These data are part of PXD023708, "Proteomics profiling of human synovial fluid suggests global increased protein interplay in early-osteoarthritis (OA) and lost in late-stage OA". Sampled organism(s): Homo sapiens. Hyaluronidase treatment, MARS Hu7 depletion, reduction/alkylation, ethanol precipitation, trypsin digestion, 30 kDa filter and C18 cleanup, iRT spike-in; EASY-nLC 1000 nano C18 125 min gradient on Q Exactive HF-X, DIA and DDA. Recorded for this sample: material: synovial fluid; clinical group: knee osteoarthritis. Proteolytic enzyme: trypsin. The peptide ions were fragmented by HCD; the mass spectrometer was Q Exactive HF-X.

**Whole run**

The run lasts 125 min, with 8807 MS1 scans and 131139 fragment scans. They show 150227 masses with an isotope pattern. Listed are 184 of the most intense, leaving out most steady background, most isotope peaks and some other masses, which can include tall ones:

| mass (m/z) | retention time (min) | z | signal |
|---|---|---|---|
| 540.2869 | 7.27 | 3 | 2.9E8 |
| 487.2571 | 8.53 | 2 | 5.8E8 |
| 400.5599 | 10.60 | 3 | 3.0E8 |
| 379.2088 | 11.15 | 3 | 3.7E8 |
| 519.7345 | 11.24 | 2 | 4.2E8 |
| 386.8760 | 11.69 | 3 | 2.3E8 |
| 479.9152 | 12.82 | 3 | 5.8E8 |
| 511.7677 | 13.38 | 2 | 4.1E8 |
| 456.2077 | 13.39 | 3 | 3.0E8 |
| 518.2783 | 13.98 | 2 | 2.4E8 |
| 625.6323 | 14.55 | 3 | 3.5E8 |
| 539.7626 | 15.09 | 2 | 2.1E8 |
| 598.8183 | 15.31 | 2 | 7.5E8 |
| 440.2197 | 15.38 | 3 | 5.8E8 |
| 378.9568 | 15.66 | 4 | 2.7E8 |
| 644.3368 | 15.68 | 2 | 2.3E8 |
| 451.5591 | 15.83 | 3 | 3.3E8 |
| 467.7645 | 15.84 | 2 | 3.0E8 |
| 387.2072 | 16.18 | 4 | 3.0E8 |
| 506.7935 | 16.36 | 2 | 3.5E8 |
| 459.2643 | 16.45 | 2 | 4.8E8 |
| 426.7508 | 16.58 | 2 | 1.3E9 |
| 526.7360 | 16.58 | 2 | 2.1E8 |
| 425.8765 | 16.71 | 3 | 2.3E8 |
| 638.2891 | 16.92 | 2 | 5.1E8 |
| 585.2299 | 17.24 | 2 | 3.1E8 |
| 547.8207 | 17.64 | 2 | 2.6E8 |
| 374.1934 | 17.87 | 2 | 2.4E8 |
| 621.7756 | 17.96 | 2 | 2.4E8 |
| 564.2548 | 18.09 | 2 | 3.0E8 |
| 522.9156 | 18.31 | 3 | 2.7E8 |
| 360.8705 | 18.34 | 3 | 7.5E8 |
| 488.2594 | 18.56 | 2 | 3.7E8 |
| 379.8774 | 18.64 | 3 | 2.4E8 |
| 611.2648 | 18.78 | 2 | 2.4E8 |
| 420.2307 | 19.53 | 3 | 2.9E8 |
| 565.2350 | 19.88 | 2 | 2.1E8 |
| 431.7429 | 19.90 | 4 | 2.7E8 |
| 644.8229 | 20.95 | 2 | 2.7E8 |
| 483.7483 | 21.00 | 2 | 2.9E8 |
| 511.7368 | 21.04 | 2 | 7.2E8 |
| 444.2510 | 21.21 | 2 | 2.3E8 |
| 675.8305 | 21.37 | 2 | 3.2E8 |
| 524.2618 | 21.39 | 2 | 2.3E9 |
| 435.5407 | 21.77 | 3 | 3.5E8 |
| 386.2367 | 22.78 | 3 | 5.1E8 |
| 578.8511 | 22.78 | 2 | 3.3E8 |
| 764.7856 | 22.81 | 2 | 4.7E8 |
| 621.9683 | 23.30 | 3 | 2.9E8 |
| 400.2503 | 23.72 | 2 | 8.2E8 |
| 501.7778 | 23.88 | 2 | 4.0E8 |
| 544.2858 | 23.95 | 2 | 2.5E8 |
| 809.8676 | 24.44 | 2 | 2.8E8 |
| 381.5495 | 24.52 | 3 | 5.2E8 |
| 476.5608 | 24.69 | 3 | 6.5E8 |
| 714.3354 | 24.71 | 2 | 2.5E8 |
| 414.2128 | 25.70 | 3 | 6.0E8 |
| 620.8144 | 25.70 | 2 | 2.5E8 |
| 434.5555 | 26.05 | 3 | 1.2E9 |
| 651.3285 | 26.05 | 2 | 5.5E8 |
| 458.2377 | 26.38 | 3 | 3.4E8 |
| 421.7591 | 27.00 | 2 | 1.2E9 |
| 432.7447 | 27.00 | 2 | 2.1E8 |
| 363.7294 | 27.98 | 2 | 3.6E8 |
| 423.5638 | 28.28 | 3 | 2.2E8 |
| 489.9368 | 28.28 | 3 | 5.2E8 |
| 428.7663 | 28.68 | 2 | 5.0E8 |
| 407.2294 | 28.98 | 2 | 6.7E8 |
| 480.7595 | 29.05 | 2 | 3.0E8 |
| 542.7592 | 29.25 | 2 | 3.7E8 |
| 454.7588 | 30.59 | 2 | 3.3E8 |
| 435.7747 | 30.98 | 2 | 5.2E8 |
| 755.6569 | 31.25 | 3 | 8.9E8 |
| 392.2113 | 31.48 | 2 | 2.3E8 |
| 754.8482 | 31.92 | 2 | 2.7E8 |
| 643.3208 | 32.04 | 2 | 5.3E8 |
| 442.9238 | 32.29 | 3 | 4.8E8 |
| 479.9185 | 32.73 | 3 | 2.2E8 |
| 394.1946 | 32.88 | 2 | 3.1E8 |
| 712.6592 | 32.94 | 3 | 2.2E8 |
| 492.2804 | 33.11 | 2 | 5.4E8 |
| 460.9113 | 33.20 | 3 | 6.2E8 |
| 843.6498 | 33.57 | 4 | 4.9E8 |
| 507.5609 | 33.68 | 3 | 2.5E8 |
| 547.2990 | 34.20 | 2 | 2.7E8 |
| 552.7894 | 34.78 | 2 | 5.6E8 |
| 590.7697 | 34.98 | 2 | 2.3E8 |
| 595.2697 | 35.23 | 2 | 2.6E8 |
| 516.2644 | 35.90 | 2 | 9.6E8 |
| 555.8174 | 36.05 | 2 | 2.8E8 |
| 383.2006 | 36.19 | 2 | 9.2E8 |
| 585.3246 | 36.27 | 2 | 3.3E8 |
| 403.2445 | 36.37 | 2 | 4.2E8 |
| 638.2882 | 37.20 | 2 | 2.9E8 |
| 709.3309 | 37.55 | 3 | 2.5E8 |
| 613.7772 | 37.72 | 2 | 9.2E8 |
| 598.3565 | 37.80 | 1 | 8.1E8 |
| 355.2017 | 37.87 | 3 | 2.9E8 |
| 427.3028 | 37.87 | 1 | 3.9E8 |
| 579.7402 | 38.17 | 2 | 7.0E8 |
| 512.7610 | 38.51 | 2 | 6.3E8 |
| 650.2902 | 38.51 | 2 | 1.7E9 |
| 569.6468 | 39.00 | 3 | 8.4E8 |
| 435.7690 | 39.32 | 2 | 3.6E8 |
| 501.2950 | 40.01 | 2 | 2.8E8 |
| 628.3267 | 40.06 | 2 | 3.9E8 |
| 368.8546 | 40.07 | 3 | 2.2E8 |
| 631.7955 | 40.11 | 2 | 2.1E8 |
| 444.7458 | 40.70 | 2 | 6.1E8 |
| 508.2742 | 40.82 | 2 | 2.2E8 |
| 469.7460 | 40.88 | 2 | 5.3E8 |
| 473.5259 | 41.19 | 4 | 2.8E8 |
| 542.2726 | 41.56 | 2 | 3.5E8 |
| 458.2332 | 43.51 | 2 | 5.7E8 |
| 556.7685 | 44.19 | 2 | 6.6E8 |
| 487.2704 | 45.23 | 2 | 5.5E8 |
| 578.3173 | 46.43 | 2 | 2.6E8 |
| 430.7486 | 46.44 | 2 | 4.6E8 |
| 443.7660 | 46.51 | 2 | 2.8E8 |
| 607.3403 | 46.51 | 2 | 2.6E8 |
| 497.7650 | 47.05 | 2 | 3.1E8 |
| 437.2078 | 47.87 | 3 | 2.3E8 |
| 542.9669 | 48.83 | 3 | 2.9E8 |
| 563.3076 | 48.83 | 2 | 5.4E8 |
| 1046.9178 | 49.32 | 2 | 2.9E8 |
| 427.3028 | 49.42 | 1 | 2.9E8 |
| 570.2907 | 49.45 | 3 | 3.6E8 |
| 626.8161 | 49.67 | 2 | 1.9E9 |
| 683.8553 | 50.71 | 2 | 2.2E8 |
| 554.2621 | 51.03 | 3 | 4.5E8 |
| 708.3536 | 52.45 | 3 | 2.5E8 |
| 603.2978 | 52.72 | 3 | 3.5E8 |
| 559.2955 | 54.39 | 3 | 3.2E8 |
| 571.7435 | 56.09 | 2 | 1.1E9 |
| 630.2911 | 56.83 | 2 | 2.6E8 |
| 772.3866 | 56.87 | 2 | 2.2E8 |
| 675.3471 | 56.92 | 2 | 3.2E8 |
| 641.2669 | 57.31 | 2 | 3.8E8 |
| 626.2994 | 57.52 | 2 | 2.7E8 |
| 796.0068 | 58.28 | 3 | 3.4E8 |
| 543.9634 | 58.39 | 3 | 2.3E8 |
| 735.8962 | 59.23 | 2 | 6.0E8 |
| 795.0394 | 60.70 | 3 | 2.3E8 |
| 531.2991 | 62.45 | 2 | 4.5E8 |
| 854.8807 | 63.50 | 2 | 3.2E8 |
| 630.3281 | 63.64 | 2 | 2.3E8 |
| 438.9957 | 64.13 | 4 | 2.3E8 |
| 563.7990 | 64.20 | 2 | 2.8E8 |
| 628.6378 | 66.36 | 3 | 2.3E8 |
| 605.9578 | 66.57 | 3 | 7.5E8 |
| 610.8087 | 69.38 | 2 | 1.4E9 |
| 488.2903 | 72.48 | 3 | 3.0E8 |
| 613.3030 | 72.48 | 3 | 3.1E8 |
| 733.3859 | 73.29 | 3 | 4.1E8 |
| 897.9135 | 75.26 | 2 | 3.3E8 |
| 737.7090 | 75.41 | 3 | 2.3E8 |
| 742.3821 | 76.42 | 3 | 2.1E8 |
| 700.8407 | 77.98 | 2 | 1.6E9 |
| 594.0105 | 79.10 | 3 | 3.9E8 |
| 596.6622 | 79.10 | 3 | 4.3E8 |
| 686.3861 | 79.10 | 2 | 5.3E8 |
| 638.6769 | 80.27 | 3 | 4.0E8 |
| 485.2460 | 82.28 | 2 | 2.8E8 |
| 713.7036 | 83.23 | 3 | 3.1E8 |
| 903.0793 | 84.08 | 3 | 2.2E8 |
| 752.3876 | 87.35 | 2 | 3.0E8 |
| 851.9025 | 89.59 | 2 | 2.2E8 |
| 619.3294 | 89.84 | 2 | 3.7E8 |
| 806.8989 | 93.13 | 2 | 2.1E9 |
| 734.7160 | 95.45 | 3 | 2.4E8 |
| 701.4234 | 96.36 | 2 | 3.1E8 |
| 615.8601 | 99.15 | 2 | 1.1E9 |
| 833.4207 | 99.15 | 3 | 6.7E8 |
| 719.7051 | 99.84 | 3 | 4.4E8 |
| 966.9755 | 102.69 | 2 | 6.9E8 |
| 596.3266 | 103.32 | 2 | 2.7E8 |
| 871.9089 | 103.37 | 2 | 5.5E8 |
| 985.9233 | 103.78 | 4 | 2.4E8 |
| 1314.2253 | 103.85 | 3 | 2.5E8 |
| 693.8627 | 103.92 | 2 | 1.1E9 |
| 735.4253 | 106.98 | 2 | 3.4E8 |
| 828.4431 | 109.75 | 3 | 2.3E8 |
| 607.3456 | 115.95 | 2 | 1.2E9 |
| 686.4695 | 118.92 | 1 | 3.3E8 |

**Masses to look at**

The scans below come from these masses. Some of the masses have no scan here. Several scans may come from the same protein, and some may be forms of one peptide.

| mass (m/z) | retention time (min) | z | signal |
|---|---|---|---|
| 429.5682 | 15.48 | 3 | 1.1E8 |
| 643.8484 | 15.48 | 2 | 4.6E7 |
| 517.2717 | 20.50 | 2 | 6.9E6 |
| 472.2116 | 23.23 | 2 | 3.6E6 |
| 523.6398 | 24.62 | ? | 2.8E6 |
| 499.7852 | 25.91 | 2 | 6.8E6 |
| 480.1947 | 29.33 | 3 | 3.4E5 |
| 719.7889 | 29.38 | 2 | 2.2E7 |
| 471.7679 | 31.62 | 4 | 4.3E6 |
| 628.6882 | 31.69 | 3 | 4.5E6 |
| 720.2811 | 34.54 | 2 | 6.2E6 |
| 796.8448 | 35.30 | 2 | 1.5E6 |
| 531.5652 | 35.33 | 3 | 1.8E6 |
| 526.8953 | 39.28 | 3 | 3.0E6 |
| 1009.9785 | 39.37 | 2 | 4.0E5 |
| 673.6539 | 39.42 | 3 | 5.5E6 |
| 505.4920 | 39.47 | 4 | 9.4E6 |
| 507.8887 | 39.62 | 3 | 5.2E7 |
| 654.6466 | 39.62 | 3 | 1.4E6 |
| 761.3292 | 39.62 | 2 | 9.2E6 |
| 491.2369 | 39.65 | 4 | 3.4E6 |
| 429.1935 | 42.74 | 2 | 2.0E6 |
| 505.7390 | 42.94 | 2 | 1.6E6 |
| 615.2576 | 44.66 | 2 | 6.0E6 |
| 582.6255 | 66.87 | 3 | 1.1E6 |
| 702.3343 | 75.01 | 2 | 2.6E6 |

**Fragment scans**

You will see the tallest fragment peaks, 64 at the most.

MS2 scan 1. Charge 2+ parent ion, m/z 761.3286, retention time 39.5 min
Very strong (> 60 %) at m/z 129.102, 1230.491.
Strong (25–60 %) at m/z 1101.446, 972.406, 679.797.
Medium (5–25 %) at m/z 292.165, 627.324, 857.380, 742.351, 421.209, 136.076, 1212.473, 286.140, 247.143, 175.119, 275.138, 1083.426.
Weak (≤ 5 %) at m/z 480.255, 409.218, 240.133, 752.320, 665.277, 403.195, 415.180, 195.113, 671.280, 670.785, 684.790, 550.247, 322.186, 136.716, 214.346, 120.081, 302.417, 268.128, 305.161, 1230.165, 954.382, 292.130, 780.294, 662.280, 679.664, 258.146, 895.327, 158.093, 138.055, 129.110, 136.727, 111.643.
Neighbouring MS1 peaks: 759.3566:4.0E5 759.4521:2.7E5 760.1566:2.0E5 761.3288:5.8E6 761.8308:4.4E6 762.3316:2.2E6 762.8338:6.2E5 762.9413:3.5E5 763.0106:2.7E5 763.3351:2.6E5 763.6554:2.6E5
Peak identities: {"y1 +R": 175.119, "y2 +F": 322.186, "y3 +S": 409.218, "y4 +A": 480.255, "y5 +F": 627.324, "y6 +D": 742.351, "y7 +D": 857.380, "y8 +N[+0.9840]": 972.406, "y9 +E": 1101.446, "y10 +E": 1230.491, "y11++ +K": 679.797, "b2 +YK": 292.165, "b3 +E": 421.209, "b4 +E": 550.247, "b5 +N[+0.9840]": 665.277, "b6 +D": 780.294, "b7 +D": 895.327, "y1-NH3": 158.093, "y2-NH3": 305.161, "y8-H2O": 954.382, "y9-H2O": 1083.426, "y10-H2O": 1212.473, "y11-H2O++": 670.785, "y11-NH3++": 671.280, "b2-NH3": 275.138, "b3-H2O": 403.195, "prec-H2O++": 752.320, "internal-KE-H2O": 240.133, "internal-KE": 258.146, "immonium F": 120.081, "immonium Y": 136.076}
Peptide matches:
1) YKEEN[+0.9840]DDFASFR	99%
From: Histidine-rich glycoprotein (HRG, P04196)

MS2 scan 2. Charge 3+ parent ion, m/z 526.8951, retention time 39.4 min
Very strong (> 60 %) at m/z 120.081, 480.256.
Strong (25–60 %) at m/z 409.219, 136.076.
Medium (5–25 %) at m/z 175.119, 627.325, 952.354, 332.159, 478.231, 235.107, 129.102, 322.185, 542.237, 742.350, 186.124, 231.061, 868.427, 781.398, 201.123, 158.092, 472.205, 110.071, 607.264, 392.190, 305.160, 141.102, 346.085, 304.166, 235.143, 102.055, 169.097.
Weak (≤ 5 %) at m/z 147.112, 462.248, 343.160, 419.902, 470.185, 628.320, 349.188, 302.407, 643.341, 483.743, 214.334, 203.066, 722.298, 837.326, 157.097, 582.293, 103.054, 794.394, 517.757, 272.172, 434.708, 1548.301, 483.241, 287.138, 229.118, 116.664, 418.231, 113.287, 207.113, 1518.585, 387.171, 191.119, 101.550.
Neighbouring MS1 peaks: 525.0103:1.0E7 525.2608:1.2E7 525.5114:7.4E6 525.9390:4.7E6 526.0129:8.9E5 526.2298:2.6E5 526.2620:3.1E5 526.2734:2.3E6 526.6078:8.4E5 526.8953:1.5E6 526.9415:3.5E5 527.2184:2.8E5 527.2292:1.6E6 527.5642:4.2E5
Against scan 1, this peptide measures about 57.02 Da heavier. The peaks in common include that scan's y1, y2, y3, y4, y5 and y6. Shifted by that mass: that scan's b5 to 722.298, b6 to 837.326, b7 to 952.354.
Peak identities: {"y1 +R": 175.119, "y2 +F": 322.185, "y3 +S": 409.219, "y4 +A": 480.256, "y5 +F": 627.325, "y6 +D": 742.350, "b5": 722.298, "b6 +D": 837.326, "b7 +D": 952.354, "y1-NH3": 158.092, "y2-NH3": 305.160, "y3-NH3": 392.190, "y4-H2O": 462.248, "b2-H2O": 332.159, "internal-DD-CO": 203.066, "internal-SF-CO": 207.113, "internal-DD": 231.061, "internal-SF": 235.107, "immonium E": 102.055, "immonium F": 120.081, "immonium Y": 136.076}
Peptide matches:
1) YK[+58.0055]EENDDFASFR	70%
2) anything else	30%
From: Histidine-rich glycoprotein (HRG, P04196), if the peptide is right

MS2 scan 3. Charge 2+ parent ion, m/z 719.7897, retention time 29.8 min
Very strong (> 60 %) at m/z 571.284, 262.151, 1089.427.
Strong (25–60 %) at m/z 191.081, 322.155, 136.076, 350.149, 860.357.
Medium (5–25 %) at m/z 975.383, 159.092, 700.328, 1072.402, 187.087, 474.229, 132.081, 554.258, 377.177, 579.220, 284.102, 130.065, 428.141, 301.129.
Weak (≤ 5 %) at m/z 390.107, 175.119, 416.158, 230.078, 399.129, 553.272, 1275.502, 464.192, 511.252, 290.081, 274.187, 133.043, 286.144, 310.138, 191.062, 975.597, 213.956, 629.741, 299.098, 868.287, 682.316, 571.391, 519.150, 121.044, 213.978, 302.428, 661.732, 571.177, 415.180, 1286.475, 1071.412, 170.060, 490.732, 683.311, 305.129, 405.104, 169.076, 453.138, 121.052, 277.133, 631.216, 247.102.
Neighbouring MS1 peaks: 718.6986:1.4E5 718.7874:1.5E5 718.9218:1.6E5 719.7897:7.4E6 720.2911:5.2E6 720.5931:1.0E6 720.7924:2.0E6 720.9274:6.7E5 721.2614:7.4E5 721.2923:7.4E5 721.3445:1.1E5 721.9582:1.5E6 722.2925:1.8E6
Peak identities: {"y1 +R": 175.119, "y2 +S": 262.151, "y3 +D": 377.177, "y4 +P": 474.229, "y5 +P": 571.284, "y5++": 286.144, "y6 +E": 700.328, "y7 +C[+57.0215]": 860.357, "y8 +D": 975.383, "y9 +N": 1089.427, "y10 +W": 1275.502, "b2 +YW": 350.149, "b3 +N": 464.192, "b4 +D": 579.220, "b6 +C[+57.0215]E": 868.287, "y5-H2O": 553.272, "y5-NH3": 554.258, "y6-H2O": 682.316, "y9-H2O": 1071.412, "y9-NH3": 1072.402, "y10-NH3++": 629.741, "a2": 322.155, "internal-ND": 230.078, "internal-C[+57.0215]E": 290.081, "internal-WN": 301.129, "internal-PPD": 310.138, "internal-NDC[+57.0215]": 390.107, "internal-DC[+57.0215]E": 405.104, "internal-WND": 416.158, "internal-NDC[+57.0215]E": 519.150, "immonium C(cam)": 133.043, "immonium Y": 136.076, "immonium W": 159.092}
Peptide matches:
1) YWNDC[+57.0215]EPPDSR	99%
From: Histidine-rich glycoprotein (HRG, P04196)

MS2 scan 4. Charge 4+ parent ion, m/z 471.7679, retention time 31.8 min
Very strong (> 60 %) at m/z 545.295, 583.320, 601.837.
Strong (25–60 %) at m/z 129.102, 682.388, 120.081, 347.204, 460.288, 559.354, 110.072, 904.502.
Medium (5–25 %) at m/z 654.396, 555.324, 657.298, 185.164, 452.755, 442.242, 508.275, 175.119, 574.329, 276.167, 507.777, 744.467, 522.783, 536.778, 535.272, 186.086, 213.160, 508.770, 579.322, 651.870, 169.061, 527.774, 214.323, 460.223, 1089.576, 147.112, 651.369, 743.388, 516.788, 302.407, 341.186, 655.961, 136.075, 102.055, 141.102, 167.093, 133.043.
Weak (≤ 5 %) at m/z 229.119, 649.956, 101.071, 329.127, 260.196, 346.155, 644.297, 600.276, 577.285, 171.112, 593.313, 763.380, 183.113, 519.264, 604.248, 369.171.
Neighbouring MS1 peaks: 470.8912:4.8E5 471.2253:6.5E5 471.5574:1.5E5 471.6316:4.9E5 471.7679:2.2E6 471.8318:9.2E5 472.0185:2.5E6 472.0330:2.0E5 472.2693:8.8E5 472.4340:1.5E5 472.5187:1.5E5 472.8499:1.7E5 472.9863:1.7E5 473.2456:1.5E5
Peak identities: {"y1 +R": 175.119, "y2 +T": 276.167, "y3 +A": 347.204, "y4 +I": 460.288, "y5 +V": 559.354, "y6 +K[+57.0215]": 744.467, "y7 +C[+57.0215]": 904.502, "y7++": 452.755, "y8++ +Q": 516.788, "y9 +G": 1089.576, "y9++": 545.295, "y10++ +I": 601.837, "y11++ +V": 651.369, "b5": 583.320, "b6 +V": 682.388, "y8-H2O++": 507.777, "y8-NH3++": 508.275, "y9-NH3++": 536.778, "a5": 555.324, "a6": 654.396, "internal-IG": 171.112, "internal-IV-CO": 185.164, "internal-GQ": 186.086, "internal-IV": 213.160, "internal-C[+57.0215]K[+57.0215]": 346.155, "immonium Q": 101.071, "immonium E": 102.055, "immonium C(cam)": 133.043, "y11++ 13C": 651.870}
Peptide matches:
1) RPSEIVIGQC[+57.0215]K[+57.0215]VIATR	90%
From: Histidine-rich glycoprotein (HRG, P04196)

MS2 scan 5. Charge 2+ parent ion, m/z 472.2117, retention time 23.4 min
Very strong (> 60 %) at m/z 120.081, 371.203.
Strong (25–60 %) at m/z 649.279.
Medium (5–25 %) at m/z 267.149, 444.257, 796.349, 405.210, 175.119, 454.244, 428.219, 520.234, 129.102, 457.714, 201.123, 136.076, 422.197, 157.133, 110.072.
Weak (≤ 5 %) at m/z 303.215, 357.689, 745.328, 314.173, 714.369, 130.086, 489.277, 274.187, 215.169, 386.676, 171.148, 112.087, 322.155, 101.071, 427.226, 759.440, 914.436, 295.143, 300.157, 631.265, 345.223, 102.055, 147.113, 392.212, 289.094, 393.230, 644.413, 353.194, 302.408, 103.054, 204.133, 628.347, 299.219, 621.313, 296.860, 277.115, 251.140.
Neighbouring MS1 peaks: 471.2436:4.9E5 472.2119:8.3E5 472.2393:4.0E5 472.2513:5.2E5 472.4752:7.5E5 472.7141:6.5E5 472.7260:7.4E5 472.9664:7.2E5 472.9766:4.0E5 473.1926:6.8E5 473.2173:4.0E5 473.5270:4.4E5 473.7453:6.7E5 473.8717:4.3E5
Peak identities: {"y1 +R": 175.119, "y3 +TE": 405.210, "y4 +D": 520.234, "y5 +E": 649.279, "y6 +F": 796.349, "b2 +FF": 295.143, "y5-H2O": 631.265, "a2": 267.149, "immonium E": 102.055, "immonium R-NH3": 112.087, "immonium F": 120.081}
Peptide matches:
1) FFEDTER	98%
From: Histidine-rich glycoprotein (HRG, P04196)

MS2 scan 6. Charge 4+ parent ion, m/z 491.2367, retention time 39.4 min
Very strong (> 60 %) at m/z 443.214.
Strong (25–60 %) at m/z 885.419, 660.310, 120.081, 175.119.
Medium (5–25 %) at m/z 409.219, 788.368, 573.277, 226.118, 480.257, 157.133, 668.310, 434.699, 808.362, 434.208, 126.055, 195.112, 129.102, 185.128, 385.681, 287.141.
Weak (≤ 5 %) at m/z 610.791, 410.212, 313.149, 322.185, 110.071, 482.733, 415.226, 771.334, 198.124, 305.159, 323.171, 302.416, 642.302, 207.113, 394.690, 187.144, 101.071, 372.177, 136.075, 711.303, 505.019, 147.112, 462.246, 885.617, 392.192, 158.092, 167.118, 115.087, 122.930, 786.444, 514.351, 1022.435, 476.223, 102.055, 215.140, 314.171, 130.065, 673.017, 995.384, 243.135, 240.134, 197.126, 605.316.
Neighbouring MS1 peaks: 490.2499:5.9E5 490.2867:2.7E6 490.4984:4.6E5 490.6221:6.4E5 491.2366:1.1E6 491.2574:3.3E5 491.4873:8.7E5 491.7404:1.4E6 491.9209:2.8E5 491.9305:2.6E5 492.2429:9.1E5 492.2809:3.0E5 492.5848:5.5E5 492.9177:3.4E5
Relative to scan 1, this peptide measures about 440.28 Da heavier. Recurring here: scan 1's y1, y2, y3 and y4.
Peak identities: {"y1 +R": 175.119, "y2 +F": 322.185, "y3 +S": 409.219, "y4 +A": 480.257, "b2 +AL": 185.128, "b3 +E": 314.171, "b10++": 610.791, "b11++ +D": 668.310, "y1-NH3": 158.092, "y2-NH3": 305.159, "y3-NH3": 392.192, "y4-H2O": 462.246, "b2-H2O": 167.118, "a2": 157.133, "immonium E": 102.055, "immonium F": 120.081, "immonium Y": 136.075}
Peptide matches:
1) ALEKYKEENDDFASFR	99%
From: Histidine-rich glycoprotein (HRG, P04196)

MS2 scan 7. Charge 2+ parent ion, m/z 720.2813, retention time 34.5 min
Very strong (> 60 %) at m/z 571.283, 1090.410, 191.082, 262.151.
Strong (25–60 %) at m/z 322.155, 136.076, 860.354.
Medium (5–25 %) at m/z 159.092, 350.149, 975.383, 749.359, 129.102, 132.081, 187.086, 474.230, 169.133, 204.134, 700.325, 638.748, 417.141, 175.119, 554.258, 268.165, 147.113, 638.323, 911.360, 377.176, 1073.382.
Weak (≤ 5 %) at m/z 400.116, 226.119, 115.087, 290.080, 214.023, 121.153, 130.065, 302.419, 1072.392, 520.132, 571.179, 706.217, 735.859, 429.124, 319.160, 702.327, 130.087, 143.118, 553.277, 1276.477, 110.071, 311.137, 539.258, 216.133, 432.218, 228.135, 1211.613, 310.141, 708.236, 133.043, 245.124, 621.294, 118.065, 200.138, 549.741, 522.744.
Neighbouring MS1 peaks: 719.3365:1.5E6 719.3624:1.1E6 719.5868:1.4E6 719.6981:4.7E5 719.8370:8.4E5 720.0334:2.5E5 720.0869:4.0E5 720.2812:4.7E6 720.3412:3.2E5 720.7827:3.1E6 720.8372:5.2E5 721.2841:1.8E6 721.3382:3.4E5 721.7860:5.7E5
Compared with scan 3, the neutral mass is about 0.98 Da heavier. Shared peaks include that scan's y1, y2, y3, y4, y5, y6, y7 and y8. Shifted by that mass: that scan's y9 to 1090.410, y10 to 1276.477.
Peak identities: {"y1 +R": 175.119, "y2 +S": 262.151, "y3 +D": 377.176, "y4 +P": 474.230, "y5 +P": 571.283, "y6 +E": 700.325, "y7 +C[+57.0215]": 860.354, "y8 +D": 975.383, "y9 +N[+0.9840]": 1090.410, "y10 +W": 1276.477, "y10++": 638.748, "b2 +YW": 350.149, "y2-NH3": 245.124, "y5-H2O": 553.277, "y5-NH3": 554.258, "y9-H2O": 1072.392, "y9-NH3": 1073.382, "a2": 322.155, "internal-C[+57.0215]E": 290.080, "internal-PPD": 310.141, "internal-WN[+0.9840]D": 417.141, "internal-N[+0.9840]DC[+57.0215]E": 520.132, "immonium C(cam)": 133.043, "immonium Y": 136.076, "immonium W": 159.092}
Peptide matches:
1) YWN[+0.9840]DC[+57.0215]EPPDSR	99%
From: Histidine-rich glycoprotein (HRG, P04196)

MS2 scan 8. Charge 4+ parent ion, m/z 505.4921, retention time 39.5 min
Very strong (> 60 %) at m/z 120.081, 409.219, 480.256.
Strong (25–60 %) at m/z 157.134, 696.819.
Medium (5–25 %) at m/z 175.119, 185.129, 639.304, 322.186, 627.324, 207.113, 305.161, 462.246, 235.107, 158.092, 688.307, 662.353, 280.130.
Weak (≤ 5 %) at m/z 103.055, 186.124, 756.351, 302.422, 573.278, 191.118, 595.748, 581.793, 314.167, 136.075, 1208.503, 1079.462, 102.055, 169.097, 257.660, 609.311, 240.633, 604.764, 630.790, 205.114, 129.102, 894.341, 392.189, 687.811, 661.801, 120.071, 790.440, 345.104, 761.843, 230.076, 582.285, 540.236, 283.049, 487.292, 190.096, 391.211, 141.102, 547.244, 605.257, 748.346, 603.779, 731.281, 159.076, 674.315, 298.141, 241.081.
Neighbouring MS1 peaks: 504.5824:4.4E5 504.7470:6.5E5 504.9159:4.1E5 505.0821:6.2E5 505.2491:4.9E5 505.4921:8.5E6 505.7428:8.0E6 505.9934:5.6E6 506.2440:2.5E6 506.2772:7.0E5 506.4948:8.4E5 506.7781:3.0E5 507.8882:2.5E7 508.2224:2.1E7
Compared with scan 6, this peptide measures about 57.02 Da heavier. Shared peaks include scan 6's b2, b3, y1, y2, y3 and y4. Shifted by that mass, divided by the ion's charge: that scan's b10++ to 639.304, b11++ to 696.819.
Peak identities: {"y1 +R": 175.119, "y2 +F": 322.186, "y3 +S": 409.219, "y3++": 205.114, "y4 +A": 480.256, "y4++": 240.633, "y5 +F": 627.324, "b2 +AL": 185.129, "b3 +E": 314.167, "b5 +K[+57.0215]Y": 662.353, "b6 +K": 790.440, "b9++ +EEN": 581.793, "b10++ +D": 639.304, "b11++ +D": 696.819, "y1-NH3": 158.092, "y2-NH3": 305.161, "y3-H2O": 391.211, "y3-NH3": 392.189, "y4-H2O": 462.246, "y5-H2O": 609.311, "b9-NH3++": 573.278, "b10-NH3++": 630.790, "b11-H2O++": 687.811, "b11-NH3++": 688.307, "b12-NH3++": 761.843, "a2": 157.134, "internal-AS": 159.076, "internal-SF-CO": 207.113, "internal-ND": 230.076, "internal-SF": 235.107, "internal-NDD": 345.104, "immonium E": 102.055, "immonium F": 120.081, "immonium Y": 136.075}
Peptide matches:
1) ALEK[+57.0215]YKEENDDFASFR	50%
2) ALEKYK[+57.0215]EENDDFASFR	10%
3) ALE[+57.0215]KYKEENDDFASFR	5%
4) anything else	35%
Positional isomers that this scan does not fully resolve.
From: Histidine-rich glycoprotein (HRG, P04196), if the peptide is right

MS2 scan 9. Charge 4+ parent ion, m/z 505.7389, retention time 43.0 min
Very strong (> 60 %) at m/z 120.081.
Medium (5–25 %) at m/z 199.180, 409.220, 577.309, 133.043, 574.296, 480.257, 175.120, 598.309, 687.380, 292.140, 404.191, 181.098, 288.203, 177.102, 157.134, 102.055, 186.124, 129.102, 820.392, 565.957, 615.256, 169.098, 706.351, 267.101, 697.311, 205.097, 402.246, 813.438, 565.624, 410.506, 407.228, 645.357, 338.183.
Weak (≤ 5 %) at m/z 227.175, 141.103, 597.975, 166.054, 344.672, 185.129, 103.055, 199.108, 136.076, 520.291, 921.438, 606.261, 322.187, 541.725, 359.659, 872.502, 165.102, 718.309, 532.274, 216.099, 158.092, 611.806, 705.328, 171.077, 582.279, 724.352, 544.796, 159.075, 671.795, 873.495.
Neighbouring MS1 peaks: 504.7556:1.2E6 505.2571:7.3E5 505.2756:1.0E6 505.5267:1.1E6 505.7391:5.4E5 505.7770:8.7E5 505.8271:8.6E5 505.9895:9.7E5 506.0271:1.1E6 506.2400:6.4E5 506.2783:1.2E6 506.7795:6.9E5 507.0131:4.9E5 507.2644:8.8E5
Peak identities: {"y1 +R": 175.120, "y2 +F": 322.187, "y3 +S": 409.220, "y4 +A": 480.257, "y10++": 615.256, "b2 +AL": 185.129, "b9++": 582.279, "b11++ +DD": 697.311, "y1-NH3": 158.092, "y6-H2O": 724.352, "y9-H2O++": 541.725, "y10-H2O++": 606.261, "a2": 157.134, "immonium E": 102.055, "immonium F": 120.081, "immonium Y": 136.076}
Peptide matches:
1) ALEKYK[+58.0055]EENDDFASFR	35%
2) ALEK[+58.0055]YKEENDDFASFR	35%
3) anything else	30%
Positional isomers that this scan does not fully resolve.
From: Histidine-rich glycoprotein (HRG, P04196), if the peptide is right

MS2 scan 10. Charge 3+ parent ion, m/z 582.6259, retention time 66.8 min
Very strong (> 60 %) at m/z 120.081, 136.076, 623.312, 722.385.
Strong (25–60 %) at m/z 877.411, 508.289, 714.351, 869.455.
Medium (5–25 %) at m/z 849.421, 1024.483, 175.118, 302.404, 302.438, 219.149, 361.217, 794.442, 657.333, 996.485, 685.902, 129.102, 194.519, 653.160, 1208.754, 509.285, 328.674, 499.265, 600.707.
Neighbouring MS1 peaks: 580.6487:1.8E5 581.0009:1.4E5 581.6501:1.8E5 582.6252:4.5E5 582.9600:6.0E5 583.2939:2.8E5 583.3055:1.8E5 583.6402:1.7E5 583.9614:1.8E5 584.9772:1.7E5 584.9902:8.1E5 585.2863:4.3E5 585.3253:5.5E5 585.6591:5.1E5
Peak identities: {"y1 +R": 175.118, "y3 +SV": 361.217, "y4 +F": 508.289, "y5 +D": 623.312, "y6 +V": 722.385, "y7 +F": 869.455, "b5": 499.265, "b7 +GT": 657.333, "b8 +G": 714.351, "b9 +Y": 877.411, "b10 +F": 1024.483, "b2-NH3++": 120.081, "a9": 849.421, "a10": 996.485, "immonium Y": 136.076}
Peptide matches:
1) VRGGEGTGYFVDFSVR	99%
From: Histidine-rich glycoprotein (HRG, P04196)

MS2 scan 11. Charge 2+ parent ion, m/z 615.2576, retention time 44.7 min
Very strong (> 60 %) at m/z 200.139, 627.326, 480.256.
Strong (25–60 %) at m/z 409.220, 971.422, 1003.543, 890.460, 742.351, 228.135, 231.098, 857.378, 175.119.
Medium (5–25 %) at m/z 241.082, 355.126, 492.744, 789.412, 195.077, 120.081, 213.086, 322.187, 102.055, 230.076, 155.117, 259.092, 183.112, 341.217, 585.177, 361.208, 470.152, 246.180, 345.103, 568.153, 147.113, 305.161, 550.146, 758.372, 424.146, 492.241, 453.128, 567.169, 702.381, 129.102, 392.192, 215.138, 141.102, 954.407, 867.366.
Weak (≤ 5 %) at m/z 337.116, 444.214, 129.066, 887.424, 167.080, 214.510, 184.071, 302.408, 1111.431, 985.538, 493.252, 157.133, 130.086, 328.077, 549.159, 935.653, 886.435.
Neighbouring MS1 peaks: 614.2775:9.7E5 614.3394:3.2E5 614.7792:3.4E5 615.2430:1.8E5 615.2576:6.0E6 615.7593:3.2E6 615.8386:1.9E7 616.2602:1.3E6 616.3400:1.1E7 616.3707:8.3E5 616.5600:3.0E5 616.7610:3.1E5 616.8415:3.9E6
Relative to scan 6, the neutral mass is about 732.42 Da lighter. Recurring here: scan 6's y1, y2, y3 and y4.
Peak identities: {"y1 +R": 175.119, "y2 +F": 322.187, "y3 +S": 409.220, "y4 +A": 480.256, "y5 +F": 627.326, "y6 +D": 742.351, "y7 +D": 857.378, "y8 +N": 971.422, "b2 +EE": 259.092, "y2-NH3": 305.161, "y3-NH3": 392.192, "b2-H2O": 241.082, "b3-H2O": 355.126, "b4-H2O": 470.152, "b5-H2O": 585.177, "a1": 102.055, "a2": 231.098, "internal-ND": 230.076, "internal-NDD": 345.103, "immonium F": 120.081}
Peptide matches:
1) EENDDFASFR	99%
From: Histidine-rich glycoprotein (HRG, P04196)
Probable second peptide in the scan: NILTSNNIDVK [z=2] - y1 147.113, b2 228.135, y2 246.180, b3 341.217, y3 361.208, y6 702.381, y7 789.412, y8 890.460, y9 1003.543

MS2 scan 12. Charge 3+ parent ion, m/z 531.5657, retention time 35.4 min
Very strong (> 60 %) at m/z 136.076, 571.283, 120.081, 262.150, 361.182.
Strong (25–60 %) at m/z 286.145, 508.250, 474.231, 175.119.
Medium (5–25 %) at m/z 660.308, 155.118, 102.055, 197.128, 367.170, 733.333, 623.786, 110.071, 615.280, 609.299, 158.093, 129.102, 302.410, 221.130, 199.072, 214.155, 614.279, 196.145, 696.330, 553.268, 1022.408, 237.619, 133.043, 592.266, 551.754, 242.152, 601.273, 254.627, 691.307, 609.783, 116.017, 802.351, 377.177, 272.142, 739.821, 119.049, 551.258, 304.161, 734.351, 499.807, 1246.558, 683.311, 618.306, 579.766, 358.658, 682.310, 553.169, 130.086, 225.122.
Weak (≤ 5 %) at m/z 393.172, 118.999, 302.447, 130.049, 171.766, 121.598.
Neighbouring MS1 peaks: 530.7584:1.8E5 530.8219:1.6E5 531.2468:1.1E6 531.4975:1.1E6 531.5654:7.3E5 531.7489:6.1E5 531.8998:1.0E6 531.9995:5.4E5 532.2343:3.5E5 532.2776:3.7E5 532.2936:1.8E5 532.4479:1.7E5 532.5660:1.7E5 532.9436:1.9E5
Against scan 3, the neutral mass is about 154.11 Da heavier. The peaks in common include that scan's y1, y2, y3, y4, y5 and y5++. Shifted by that mass: that scan's b3 to 618.306 (b4 here), b4 to 733.333 (b5 here), b6 to 1022.408 (b7 here).
Peak identities: {"y1 +R": 175.119, "y2 +S": 262.150, "y3 +D": 377.177, "y4 +P": 474.231, "y4++": 237.619, "y5 +P": 571.283, "y5++": 286.145, "b1 +[+26.0157]-K": 155.118, "b4 +YWN": 618.306, "b5 +D": 733.333, "b5++": 367.170, "b7 +C[+57.0215]E": 1022.408, "y1-NH3": 158.093, "y5-H2O": 553.268, "y6-H2O": 682.310, "b4-NH3": 601.273, "b5-NH3++": 358.658, "immonium E": 102.055, "immonium C(cam)": 133.043, "immonium Y": 136.076}
Peptide matches:
1) [+26.0157]-KYWNDC[+57.0215]EPPDSR	85%
2) anything else	15%
From: Histidine-rich glycoprotein (HRG, P04196)

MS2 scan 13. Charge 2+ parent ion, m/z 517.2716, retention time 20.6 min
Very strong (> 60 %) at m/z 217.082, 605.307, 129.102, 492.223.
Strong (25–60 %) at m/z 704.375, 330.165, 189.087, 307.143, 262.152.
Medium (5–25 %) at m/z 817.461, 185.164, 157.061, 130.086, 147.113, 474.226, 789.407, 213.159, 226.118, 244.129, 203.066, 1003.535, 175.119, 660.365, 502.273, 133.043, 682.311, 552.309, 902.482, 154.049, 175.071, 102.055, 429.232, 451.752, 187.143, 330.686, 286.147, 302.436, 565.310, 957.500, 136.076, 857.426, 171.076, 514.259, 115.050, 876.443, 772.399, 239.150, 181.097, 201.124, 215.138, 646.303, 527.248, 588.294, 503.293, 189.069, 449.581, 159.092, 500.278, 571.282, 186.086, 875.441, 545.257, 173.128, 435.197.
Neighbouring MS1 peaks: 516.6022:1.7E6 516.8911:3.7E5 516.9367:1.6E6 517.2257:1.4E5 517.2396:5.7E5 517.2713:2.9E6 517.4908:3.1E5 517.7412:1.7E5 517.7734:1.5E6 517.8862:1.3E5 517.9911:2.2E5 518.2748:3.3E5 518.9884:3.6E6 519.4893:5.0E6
Peak identities: {"y1 +K": 147.113, "y2 +C[+57.0215]": 307.143, "y3 +Q": 435.197, "y4 +G": 492.223, "y5 +I": 605.307, "y6 +V": 704.375, "y7 +I": 817.461, "b2 +SE": 217.082, "b3 +I": 330.165, "b4 +V": 429.232, "y1-H2O": 129.102, "y1-NH3": 130.086, "a2": 189.087, "internal-IV-CO": 185.164, "internal-GQ": 186.086, "internal-IV": 213.159, "immonium E": 102.055, "immonium C(cam)": 133.043}
Peptide matches:
1) SEIVIGQC[+57.0215]K	99%
From: Histidine-rich glycoprotein (HRG, P04196)

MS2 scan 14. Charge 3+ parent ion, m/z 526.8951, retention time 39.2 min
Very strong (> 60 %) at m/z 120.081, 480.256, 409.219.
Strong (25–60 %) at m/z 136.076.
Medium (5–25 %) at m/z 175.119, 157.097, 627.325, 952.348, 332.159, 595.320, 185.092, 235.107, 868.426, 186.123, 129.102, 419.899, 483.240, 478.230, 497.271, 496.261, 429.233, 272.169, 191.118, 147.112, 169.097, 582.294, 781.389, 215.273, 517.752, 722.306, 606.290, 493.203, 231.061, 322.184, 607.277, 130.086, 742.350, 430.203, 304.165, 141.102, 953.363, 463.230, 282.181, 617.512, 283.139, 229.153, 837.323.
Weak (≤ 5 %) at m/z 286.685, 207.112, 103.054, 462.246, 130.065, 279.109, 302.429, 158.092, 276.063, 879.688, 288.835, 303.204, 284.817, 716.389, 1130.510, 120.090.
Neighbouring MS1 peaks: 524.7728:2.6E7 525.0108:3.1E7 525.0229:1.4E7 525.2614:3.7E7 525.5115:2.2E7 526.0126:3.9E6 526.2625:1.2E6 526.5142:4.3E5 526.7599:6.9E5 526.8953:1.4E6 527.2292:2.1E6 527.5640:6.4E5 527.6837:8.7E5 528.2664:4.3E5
Relative to scan 1, the neutral mass is about 57.02 Da heavier. The peaks in common include that scan's y1, y2, y3, y4, y5 and y6. Shifted by that mass: that scan's b5 to 722.306, b6 to 837.323, b7 to 952.348.
Peak identities: {"y1 +R": 175.119, "y2 +F": 322.184, "y3 +S": 409.219, "y4 +A": 480.256, "y5 +F": 627.325, "y6 +D": 742.350, "b5": 722.306, "b6 +D": 837.323, "b7 +D": 952.348, "y1-NH3": 158.092, "y4-H2O": 462.246, "y4-NH3": 463.230, "b2-H2O": 332.159, "internal-SF-CO": 207.112, "internal-DD": 231.061, "internal-SF": 235.107, "immonium F": 120.081, "immonium Y": 136.076}
Peptide matches:
1) YK[+58.0055]EENDDFASFR	70%
2) anything else	30%
From: Histidine-rich glycoprotein (HRG, P04196), if the peptide is right

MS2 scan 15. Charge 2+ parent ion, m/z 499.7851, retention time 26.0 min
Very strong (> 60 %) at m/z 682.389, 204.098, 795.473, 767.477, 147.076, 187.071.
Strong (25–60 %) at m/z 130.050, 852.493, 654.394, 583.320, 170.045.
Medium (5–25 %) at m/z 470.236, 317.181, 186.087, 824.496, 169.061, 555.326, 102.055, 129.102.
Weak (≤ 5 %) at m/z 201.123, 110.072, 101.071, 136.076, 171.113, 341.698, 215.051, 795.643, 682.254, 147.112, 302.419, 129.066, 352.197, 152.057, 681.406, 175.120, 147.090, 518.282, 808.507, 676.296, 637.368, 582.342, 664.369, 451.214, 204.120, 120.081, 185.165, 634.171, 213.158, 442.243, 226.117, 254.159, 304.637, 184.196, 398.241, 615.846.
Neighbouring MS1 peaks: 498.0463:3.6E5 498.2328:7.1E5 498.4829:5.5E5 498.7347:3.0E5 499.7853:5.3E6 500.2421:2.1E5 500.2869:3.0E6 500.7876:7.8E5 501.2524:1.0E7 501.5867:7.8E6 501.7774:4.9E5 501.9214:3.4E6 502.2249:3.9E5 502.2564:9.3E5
Peak identities: {"y1 +Q": 147.076, "y2 +G": 204.098, "y3 +I": 317.181, "b2 +RP": 254.159, "b4 +SE": 470.236, "b5 +I": 583.320, "b6 +V": 682.389, "b6++": 341.698, "b7 +I": 795.473, "b7++": 398.241, "b8 +G": 852.493, "y1-H2O": 129.066, "y1-NH3": 130.050, "y2-H2O": 186.087, "y2-NH3": 187.071, "a4": 442.243, "a5": 555.326, "a6": 654.394, "a7": 767.477, "a8": 824.496, "internal-IG": 171.113, "internal-IV-CO": 185.165, "internal-IV": 213.158, "immonium Q": 101.071, "immonium E": 102.055}
Peptide matches:
1) RPSEIVIGQ	99%
From: Histidine-rich glycoprotein (HRG, P04196)

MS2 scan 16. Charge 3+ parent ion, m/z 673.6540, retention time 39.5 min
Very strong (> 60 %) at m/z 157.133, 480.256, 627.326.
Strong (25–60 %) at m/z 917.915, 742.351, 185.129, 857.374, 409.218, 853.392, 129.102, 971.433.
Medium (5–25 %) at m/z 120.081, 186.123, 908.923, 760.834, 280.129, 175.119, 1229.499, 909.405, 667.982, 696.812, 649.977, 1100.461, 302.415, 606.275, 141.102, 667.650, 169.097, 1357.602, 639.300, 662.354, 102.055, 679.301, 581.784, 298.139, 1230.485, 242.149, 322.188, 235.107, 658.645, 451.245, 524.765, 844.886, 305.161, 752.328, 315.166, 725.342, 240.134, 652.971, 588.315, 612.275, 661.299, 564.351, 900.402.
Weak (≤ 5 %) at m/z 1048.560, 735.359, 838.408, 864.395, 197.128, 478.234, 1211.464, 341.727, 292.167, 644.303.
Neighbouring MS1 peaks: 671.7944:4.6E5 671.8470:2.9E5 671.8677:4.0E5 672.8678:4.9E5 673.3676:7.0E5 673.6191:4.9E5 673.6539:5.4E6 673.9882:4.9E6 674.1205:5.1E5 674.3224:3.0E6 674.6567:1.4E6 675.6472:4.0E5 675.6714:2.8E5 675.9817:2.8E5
Against scan 6, the neutral mass is about 57.02 Da heavier. Recurring here: that scan's b2, y1, y2, y3 and y4. Shifted by that mass, divided by the ion's charge: that scan's b10++ to 639.300, b11++ to 696.812.
Peak identities: {"y1 +R": 175.119, "y2 +F": 322.188, "y3 +S": 409.218, "y4 +A": 480.256, "y5 +F": 627.326, "y6 +D": 742.351, "y7 +D": 857.374, "y8 +N": 971.433, "y9 +E": 1100.461, "y10 +E": 1229.499, "y11 +K": 1357.602, "y11++": 679.301, "y12++ +Y": 760.834, "y13++ +K[+57.0215]": 853.392, "y14++ +E": 917.915, "y14+++": 612.275, "y15+++ +L": 649.977, "b2 +AL": 185.129, "b5 +EK[+57.0215]Y": 662.354, "b8++ +KEE": 524.765, "b9++ +N": 581.784, "b10++ +D": 639.300, "b11++ +D": 696.812, "y2-NH3": 305.161, "y12-NH3++": 752.328, "y13-NH3++": 844.886, "y14-H2O++": 908.923, "y14-NH3++": 909.405, "b7-H2O++": 451.245, "a2": 157.133, "prec-H2O+++": 667.650, "prec-NH3+++": 667.982, "internal-SF": 235.107, "internal-YK": 292.167, "internal-EK[+57.0215]": 315.166, "immonium E": 102.055, "immonium F": 120.081}
Peptide matches:
1) ALEK[+57.0215]YKEENDDFASFR	90%
From: Histidine-rich glycoprotein (HRG, P04196)

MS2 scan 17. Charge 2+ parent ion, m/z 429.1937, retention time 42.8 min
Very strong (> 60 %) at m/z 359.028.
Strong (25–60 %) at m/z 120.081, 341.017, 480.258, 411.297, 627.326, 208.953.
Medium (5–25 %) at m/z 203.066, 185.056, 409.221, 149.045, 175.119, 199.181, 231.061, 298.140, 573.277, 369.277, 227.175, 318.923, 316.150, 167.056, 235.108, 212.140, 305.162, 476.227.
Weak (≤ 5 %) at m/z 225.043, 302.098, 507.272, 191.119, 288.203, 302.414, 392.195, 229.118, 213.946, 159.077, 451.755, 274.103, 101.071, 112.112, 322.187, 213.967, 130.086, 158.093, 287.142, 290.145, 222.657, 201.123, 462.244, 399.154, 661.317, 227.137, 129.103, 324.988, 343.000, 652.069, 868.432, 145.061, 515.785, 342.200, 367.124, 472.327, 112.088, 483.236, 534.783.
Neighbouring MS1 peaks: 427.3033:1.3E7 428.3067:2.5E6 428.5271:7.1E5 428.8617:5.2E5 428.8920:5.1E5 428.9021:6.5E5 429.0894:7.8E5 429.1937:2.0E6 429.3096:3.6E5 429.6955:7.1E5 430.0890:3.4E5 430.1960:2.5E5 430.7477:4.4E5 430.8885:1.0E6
Against scan 11, the neutral mass is about 372.13 Da lighter. The peaks in common include scan 11's y1, y2, y3, y4 and y5.
Peak identities: {"y1 +R": 175.119, "y2 +F": 322.187, "y3 +S": 409.221, "y4 +A": 480.258, "y5 +F": 627.326, "b2 +DD": 231.061, "y1-NH3": 158.093, "y2-NH3": 305.162, "y3-NH3": 392.195, "y4-H2O": 462.244, "a2": 203.066, "immonium R-NH3": 112.088, "immonium F": 120.081}
Peptide matches:
1) DDFASFR	99%
From: Histidine-rich glycoprotein (HRG, P04196)

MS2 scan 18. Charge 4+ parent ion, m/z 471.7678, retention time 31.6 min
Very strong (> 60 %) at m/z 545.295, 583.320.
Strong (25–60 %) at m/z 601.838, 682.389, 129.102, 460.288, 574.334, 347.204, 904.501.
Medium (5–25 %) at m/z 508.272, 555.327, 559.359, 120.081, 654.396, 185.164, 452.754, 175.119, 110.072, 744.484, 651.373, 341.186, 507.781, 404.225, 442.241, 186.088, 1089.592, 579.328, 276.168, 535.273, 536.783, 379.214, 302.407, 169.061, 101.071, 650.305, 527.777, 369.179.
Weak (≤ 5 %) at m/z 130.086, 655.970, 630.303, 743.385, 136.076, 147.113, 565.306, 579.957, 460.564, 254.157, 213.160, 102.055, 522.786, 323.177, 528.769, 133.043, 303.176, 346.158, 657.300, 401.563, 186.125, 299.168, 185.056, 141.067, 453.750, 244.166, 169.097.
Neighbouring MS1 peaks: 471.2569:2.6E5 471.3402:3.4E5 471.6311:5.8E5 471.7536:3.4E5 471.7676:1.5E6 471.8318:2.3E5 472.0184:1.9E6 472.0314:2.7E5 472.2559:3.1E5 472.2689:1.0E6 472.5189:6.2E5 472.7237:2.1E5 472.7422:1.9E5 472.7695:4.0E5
Same precursor as scan 4 and at about the same time. The peaks in common include scan 4's y5, y6, y7, y7++, y9, y9++, y10++ and y11++.
Peak identities: {"y1 +R": 175.119, "y2 +T": 276.168, "y3 +A": 347.204, "y4 +I": 460.288, "y5 +V": 559.359, "y6 +K[+57.0215]": 744.484, "y7 +C[+57.0215]": 904.501, "y7++": 452.754, "y9 +GQ": 1089.592, "y9++": 545.295, "y10++ +I": 601.838, "y10+++": 401.563, "y11++ +V": 651.373, "b2 +RP": 254.157, "b3 +S": 341.186, "b5 +EI": 583.320, "b6 +V": 682.389, "y8-H2O++": 507.781, "y8-NH3++": 508.272, "y9-NH3++": 536.783, "b3-H2O": 323.177, "b5-H2O": 565.306, "a5": 555.327, "a6": 654.396, "internal-IV-CO": 185.164, "internal-GQ": 186.088, "internal-IV": 213.160, "internal-C[+57.0215]K[+57.0215]": 346.158, "immonium Q": 101.071, "immonium E": 102.055, "immonium C(cam)": 133.043}
Peptide matches:
1) RPSEIVIGQC[+57.0215]K[+57.0215]VIATR	90%
From: Histidine-rich glycoprotein (HRG, P04196)

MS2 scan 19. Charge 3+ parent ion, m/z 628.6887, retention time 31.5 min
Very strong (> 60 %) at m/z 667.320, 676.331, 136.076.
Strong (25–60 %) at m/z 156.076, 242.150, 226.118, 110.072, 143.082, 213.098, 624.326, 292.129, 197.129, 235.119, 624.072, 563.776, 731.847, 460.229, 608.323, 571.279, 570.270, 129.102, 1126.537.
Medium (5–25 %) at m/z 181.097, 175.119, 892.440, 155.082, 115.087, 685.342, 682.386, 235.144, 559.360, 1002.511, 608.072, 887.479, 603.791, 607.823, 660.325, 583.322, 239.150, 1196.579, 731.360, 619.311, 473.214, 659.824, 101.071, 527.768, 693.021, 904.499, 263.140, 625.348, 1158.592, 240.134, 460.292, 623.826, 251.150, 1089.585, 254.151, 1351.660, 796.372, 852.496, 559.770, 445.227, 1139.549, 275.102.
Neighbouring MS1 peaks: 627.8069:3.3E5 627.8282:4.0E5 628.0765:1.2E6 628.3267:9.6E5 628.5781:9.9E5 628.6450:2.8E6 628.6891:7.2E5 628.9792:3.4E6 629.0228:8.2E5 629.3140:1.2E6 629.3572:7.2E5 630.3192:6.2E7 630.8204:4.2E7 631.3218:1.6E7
Peak identities: {"y1 +R": 175.119, "y4 +IAT": 460.292, "y5 +V": 559.360, "y7 +C[+57.0215]K[+57.0215]": 904.499, "y9 +GQ": 1089.585, "b5": 583.322, "b6 +V": 682.386, "b8 +IG": 852.496, "y7-NH3": 887.479, "immonium Q": 101.071}
Peptide matches:
1) RPSEIVIGQC[+57.0215]K[+57.0215]VIATR	40%
2) anything else	60%
From: Histidine-rich glycoprotein (HRG, P04196), if the peptide is right

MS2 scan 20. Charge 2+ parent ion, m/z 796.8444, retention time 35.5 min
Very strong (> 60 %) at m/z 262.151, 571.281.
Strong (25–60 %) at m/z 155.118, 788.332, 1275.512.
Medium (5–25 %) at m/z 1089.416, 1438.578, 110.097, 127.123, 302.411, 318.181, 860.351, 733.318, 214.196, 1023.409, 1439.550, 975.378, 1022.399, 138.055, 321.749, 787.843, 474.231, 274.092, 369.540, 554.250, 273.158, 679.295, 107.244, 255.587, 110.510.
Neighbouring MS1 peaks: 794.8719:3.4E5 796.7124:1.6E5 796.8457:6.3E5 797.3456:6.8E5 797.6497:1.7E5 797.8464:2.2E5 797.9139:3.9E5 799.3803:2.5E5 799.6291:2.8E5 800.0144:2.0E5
The same neutral mass as scan 12, at another charge and at about the same time. Recurring here: that scan's b1, b5, b7, y2, y4 and y5.
Peak identities: {"y2 +SR": 262.151, "y4 +PD": 474.231, "y5 +P": 571.281, "y7 +C[+57.0215]E": 860.351, "y8 +D": 975.378, "y9 +N": 1089.416, "y10 +W": 1275.512, "y11 +Y": 1438.578, "b1 +[+26.0157]-K": 155.118, "b2 +Y": 318.181, "b5 +WND": 733.318, "b7 +C[+57.0215]E": 1022.399, "y5-NH3": 554.250, "a1": 127.123, "prec-H2O++": 787.843, "prec-NH3++": 788.332, "b7 13C": 1023.409}
Peptide matches:
1) [+26.0157]-KYWNDC[+57.0215]EPPDSR	90%
From: Histidine-rich glycoprotein (HRG, P04196)

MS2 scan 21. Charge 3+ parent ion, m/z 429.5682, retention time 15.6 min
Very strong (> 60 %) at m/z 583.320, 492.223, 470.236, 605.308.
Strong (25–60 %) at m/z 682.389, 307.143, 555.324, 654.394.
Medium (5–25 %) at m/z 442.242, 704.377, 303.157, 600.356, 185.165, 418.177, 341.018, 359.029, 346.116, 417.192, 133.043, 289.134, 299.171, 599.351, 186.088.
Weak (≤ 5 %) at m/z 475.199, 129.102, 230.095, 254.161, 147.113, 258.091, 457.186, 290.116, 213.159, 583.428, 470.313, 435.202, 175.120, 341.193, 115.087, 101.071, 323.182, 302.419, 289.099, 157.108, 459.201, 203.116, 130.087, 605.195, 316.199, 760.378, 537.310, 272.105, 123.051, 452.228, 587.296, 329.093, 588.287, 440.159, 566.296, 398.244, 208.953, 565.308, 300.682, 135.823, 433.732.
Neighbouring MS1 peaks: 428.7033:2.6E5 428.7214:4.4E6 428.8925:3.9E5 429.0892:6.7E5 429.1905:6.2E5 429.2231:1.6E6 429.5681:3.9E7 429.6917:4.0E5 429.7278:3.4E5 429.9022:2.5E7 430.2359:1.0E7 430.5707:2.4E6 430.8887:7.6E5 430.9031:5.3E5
Relative to scan 13, the neutral mass is about 253.15 Da heavier. Shared peaks include that scan's y1, y2, y3, y4, y5 and y6. Shifted by that mass: scan 13's b2 to 470.236 (b4 here), b3 to 583.320 (b5 here), b4 to 682.389 (b6 here).
Peak identities: {"y1 +K": 147.113, "y2 +C[+57.0215]": 307.143, "y3 +Q": 435.202, "y4 +G": 492.223, "y5 +I": 605.308, "y5++": 303.157, "y6 +V": 704.377, "b2 +RP": 254.161, "b3 +S": 341.193, "b4 +E": 470.236, "b5 +I": 583.320, "b6 +V": 682.389, "y1-H2O": 129.102, "y1-NH3": 130.087, "y2-H2O": 289.134, "y2-NH3": 290.116, "y3-H2O": 417.192, "y3-NH3": 418.177, "y4-NH3": 475.199, "y5-NH3": 588.287, "b3-H2O": 323.182, "b4-H2O": 452.228, "b5-H2O": 565.308, "b5-NH3": 566.296, "a4": 442.242, "a5": 555.324, "a6": 654.394, "internal-IV-CO": 185.165, "internal-GQ": 186.088, "internal-IV": 213.159, "internal-QC[+57.0215]": 289.099, "internal-IGQ": 299.171, "internal-GQC[+57.0215]": 346.116, "internal-IGQC[+57.0215]": 459.201, "immonium Q": 101.071, "immonium C(cam)": 133.043}
Peptide matches:
1) RPSEIVIGQC[+57.0215]K	99%
From: Histidine-rich glycoprotein (HRG, P04196)

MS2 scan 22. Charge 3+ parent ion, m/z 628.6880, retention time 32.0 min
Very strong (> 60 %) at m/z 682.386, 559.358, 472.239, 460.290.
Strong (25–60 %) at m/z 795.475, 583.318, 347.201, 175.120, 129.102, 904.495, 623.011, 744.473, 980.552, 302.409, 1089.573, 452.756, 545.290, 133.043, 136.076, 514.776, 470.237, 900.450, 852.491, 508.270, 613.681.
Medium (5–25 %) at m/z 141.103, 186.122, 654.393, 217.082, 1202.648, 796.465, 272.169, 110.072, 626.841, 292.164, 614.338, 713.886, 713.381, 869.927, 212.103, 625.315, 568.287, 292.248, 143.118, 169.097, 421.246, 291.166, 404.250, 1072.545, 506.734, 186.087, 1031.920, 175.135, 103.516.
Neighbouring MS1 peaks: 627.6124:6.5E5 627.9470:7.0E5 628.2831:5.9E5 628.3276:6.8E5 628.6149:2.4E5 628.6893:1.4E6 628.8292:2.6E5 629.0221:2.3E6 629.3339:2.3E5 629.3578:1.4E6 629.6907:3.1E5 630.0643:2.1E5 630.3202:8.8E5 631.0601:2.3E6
Same neutral mass as scan 18, in a different charge state and at about the same time. Shared peaks include that scan's y3, y4, y5, y6, y7, y7++, y9 and y9++.
Peak identities: {"y1 +R": 175.120, "y3 +AT": 347.201, "y4 +I": 460.290, "y5 +V": 559.358, "y6 +K[+57.0215]": 744.473, "y7 +C[+57.0215]": 904.495, "y7++": 452.756, "y9 +GQ": 1089.573, "y9++": 545.290, "y10 +I": 1202.648, "b4": 470.237, "b5 +I": 583.318, "b5++": 292.164, "b6 +V": 682.386, "b7 +I": 795.475, "b8 +G": 852.491, "b9 +Q": 980.552, "y8-NH3++": 508.270, "y9-NH3": 1072.545, "a6": 654.393, "prec-NH3+++": 623.011, "internal-GQ": 186.087, "internal-SE": 217.082, "immonium C(cam)": 133.043}
Peptide matches:
1) RPSEIVIGQC[+57.0215]K[+57.0215]VIATR	90%
From: Histidine-rich glycoprotein (HRG, P04196)

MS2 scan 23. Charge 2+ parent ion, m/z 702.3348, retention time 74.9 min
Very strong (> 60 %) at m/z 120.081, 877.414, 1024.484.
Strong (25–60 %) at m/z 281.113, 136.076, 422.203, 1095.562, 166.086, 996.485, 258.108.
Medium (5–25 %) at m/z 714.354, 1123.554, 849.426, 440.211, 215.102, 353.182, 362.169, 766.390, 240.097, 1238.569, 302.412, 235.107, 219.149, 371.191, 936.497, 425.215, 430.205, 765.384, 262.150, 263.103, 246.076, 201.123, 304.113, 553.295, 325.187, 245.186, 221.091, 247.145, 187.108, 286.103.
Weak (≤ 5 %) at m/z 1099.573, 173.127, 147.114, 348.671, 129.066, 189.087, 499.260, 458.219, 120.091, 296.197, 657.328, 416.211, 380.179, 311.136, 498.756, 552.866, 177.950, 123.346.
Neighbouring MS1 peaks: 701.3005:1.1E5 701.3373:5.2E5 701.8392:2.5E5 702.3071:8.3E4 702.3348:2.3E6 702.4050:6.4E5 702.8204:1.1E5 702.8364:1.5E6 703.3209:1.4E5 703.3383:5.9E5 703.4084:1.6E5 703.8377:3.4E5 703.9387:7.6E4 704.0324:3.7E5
Relative to scan 10, the neutral mass is about 342.20 Da lighter. The peaks in common include that scan's b5, b7, b8, b9 and b10. Moved by the same mass: scan 10's y4 to 166.086 (y1 here), y5 to 281.113 (y2 here), y6 to 380.179 (y3 here).
Peak identities: {"y1 +F": 166.086, "y2 +D": 281.113, "y3 +V": 380.179, "b5": 499.260, "b7 +GT": 657.328, "b8 +G": 714.354, "b9 +Y": 877.414, "b10 +F": 1024.484, "b11 +V": 1123.554, "b12 +D": 1238.569, "y2-H2O": 263.103, "y3-H2O": 362.169, "b8-H2O++": 348.671, "b9-H2O++": 430.205, "a9": 849.426, "a10": 996.485, "a11": 1095.562, "internal-VD-CO": 187.108, "internal-VD": 215.102, "internal-FV-CO": 219.149, "internal-GY": 221.091, "internal-FV": 247.145, "internal-YF": 311.136, "immonium F": 120.081, "immonium Y": 136.076}
Peptide matches:
1) VRGGEGTGYFVDF	99%
From: Histidine-rich glycoprotein (HRG, P04196)

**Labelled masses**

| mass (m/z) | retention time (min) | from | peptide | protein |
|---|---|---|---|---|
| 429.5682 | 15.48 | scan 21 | RPSEIVIGQC[+57.0215]K | HRG |
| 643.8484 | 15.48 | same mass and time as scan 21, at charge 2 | RPSEIVIGQC[+57.0215]K | HRG |
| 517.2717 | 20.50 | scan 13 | SEIVIGQC[+57.0215]K | HRG |
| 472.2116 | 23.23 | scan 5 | FFEDTER | HRG |
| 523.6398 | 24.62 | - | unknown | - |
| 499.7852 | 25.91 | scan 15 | RPSEIVIGQ | HRG |
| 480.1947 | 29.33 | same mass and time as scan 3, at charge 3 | YWNDC[+57.0215]EPPDSR | HRG |
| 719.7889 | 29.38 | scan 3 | YWNDC[+57.0215]EPPDSR | HRG |
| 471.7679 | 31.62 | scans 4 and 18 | RPSEIVIGQC[+57.0215]K[+57.0215]VIATR | HRG |
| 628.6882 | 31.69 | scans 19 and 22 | RPSEIVIGQC[+57.0215]K[+57.0215]VIATR | HRG |
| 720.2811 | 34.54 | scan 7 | YWN[+0.9840]DC[+57.0215]EPPDSR | HRG |
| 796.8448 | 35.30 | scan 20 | [+26.0157]-KYWNDC[+57.0215]EPPDSR | HRG |
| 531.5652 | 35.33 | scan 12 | [+26.0157]-KYWNDC[+57.0215]EPPDSR | HRG |
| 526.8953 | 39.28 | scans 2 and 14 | YK[+58.0055]EENDDFASFR (uncertain) | HRG, if the peptide is right |
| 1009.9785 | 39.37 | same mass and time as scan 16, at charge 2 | ALEK[+57.0215]YKEENDDFASFR | HRG |
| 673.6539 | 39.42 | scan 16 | ALEK[+57.0215]YKEENDDFASFR | HRG |
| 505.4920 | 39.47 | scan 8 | ALEK[+57.0215]YKEENDDFASFR (uncertain) | HRG, if the peptide is right |
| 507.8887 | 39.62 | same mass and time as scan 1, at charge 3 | YKEEN[+0.9840]DDFASFR | HRG |
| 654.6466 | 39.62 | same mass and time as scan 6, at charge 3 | ALEKYKEENDDFASFR | HRG |
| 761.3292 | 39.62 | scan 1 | YKEEN[+0.9840]DDFASFR | HRG |
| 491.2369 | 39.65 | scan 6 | ALEKYKEENDDFASFR | HRG |
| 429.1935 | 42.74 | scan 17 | DDFASFR | HRG |
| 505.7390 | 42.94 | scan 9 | ALEKYK[+58.0055]EENDDFASFR (only a guess) | HRG, if the peptide is right |
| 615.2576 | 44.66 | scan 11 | EENDDFASFR | HRG |
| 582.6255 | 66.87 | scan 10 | VRGGEGTGYFVDFSVR | HRG |
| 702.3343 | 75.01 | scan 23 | VRGGEGTGYFVDF | HRG |

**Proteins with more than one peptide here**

- Scans 1, 3, 4, 5, 6, 7, 10, 11, 12, 13, 15, 16, 17, 18, 20, 21, 22 and 23: 13 peptides of Histidine-rich glycoprotein (HRG, P04196). These scans cover residues 84-111, 147-153, 161-176 and 186-201 of its 525 residues. Scans 2, 8, 9, 14 and 19 may belong here too.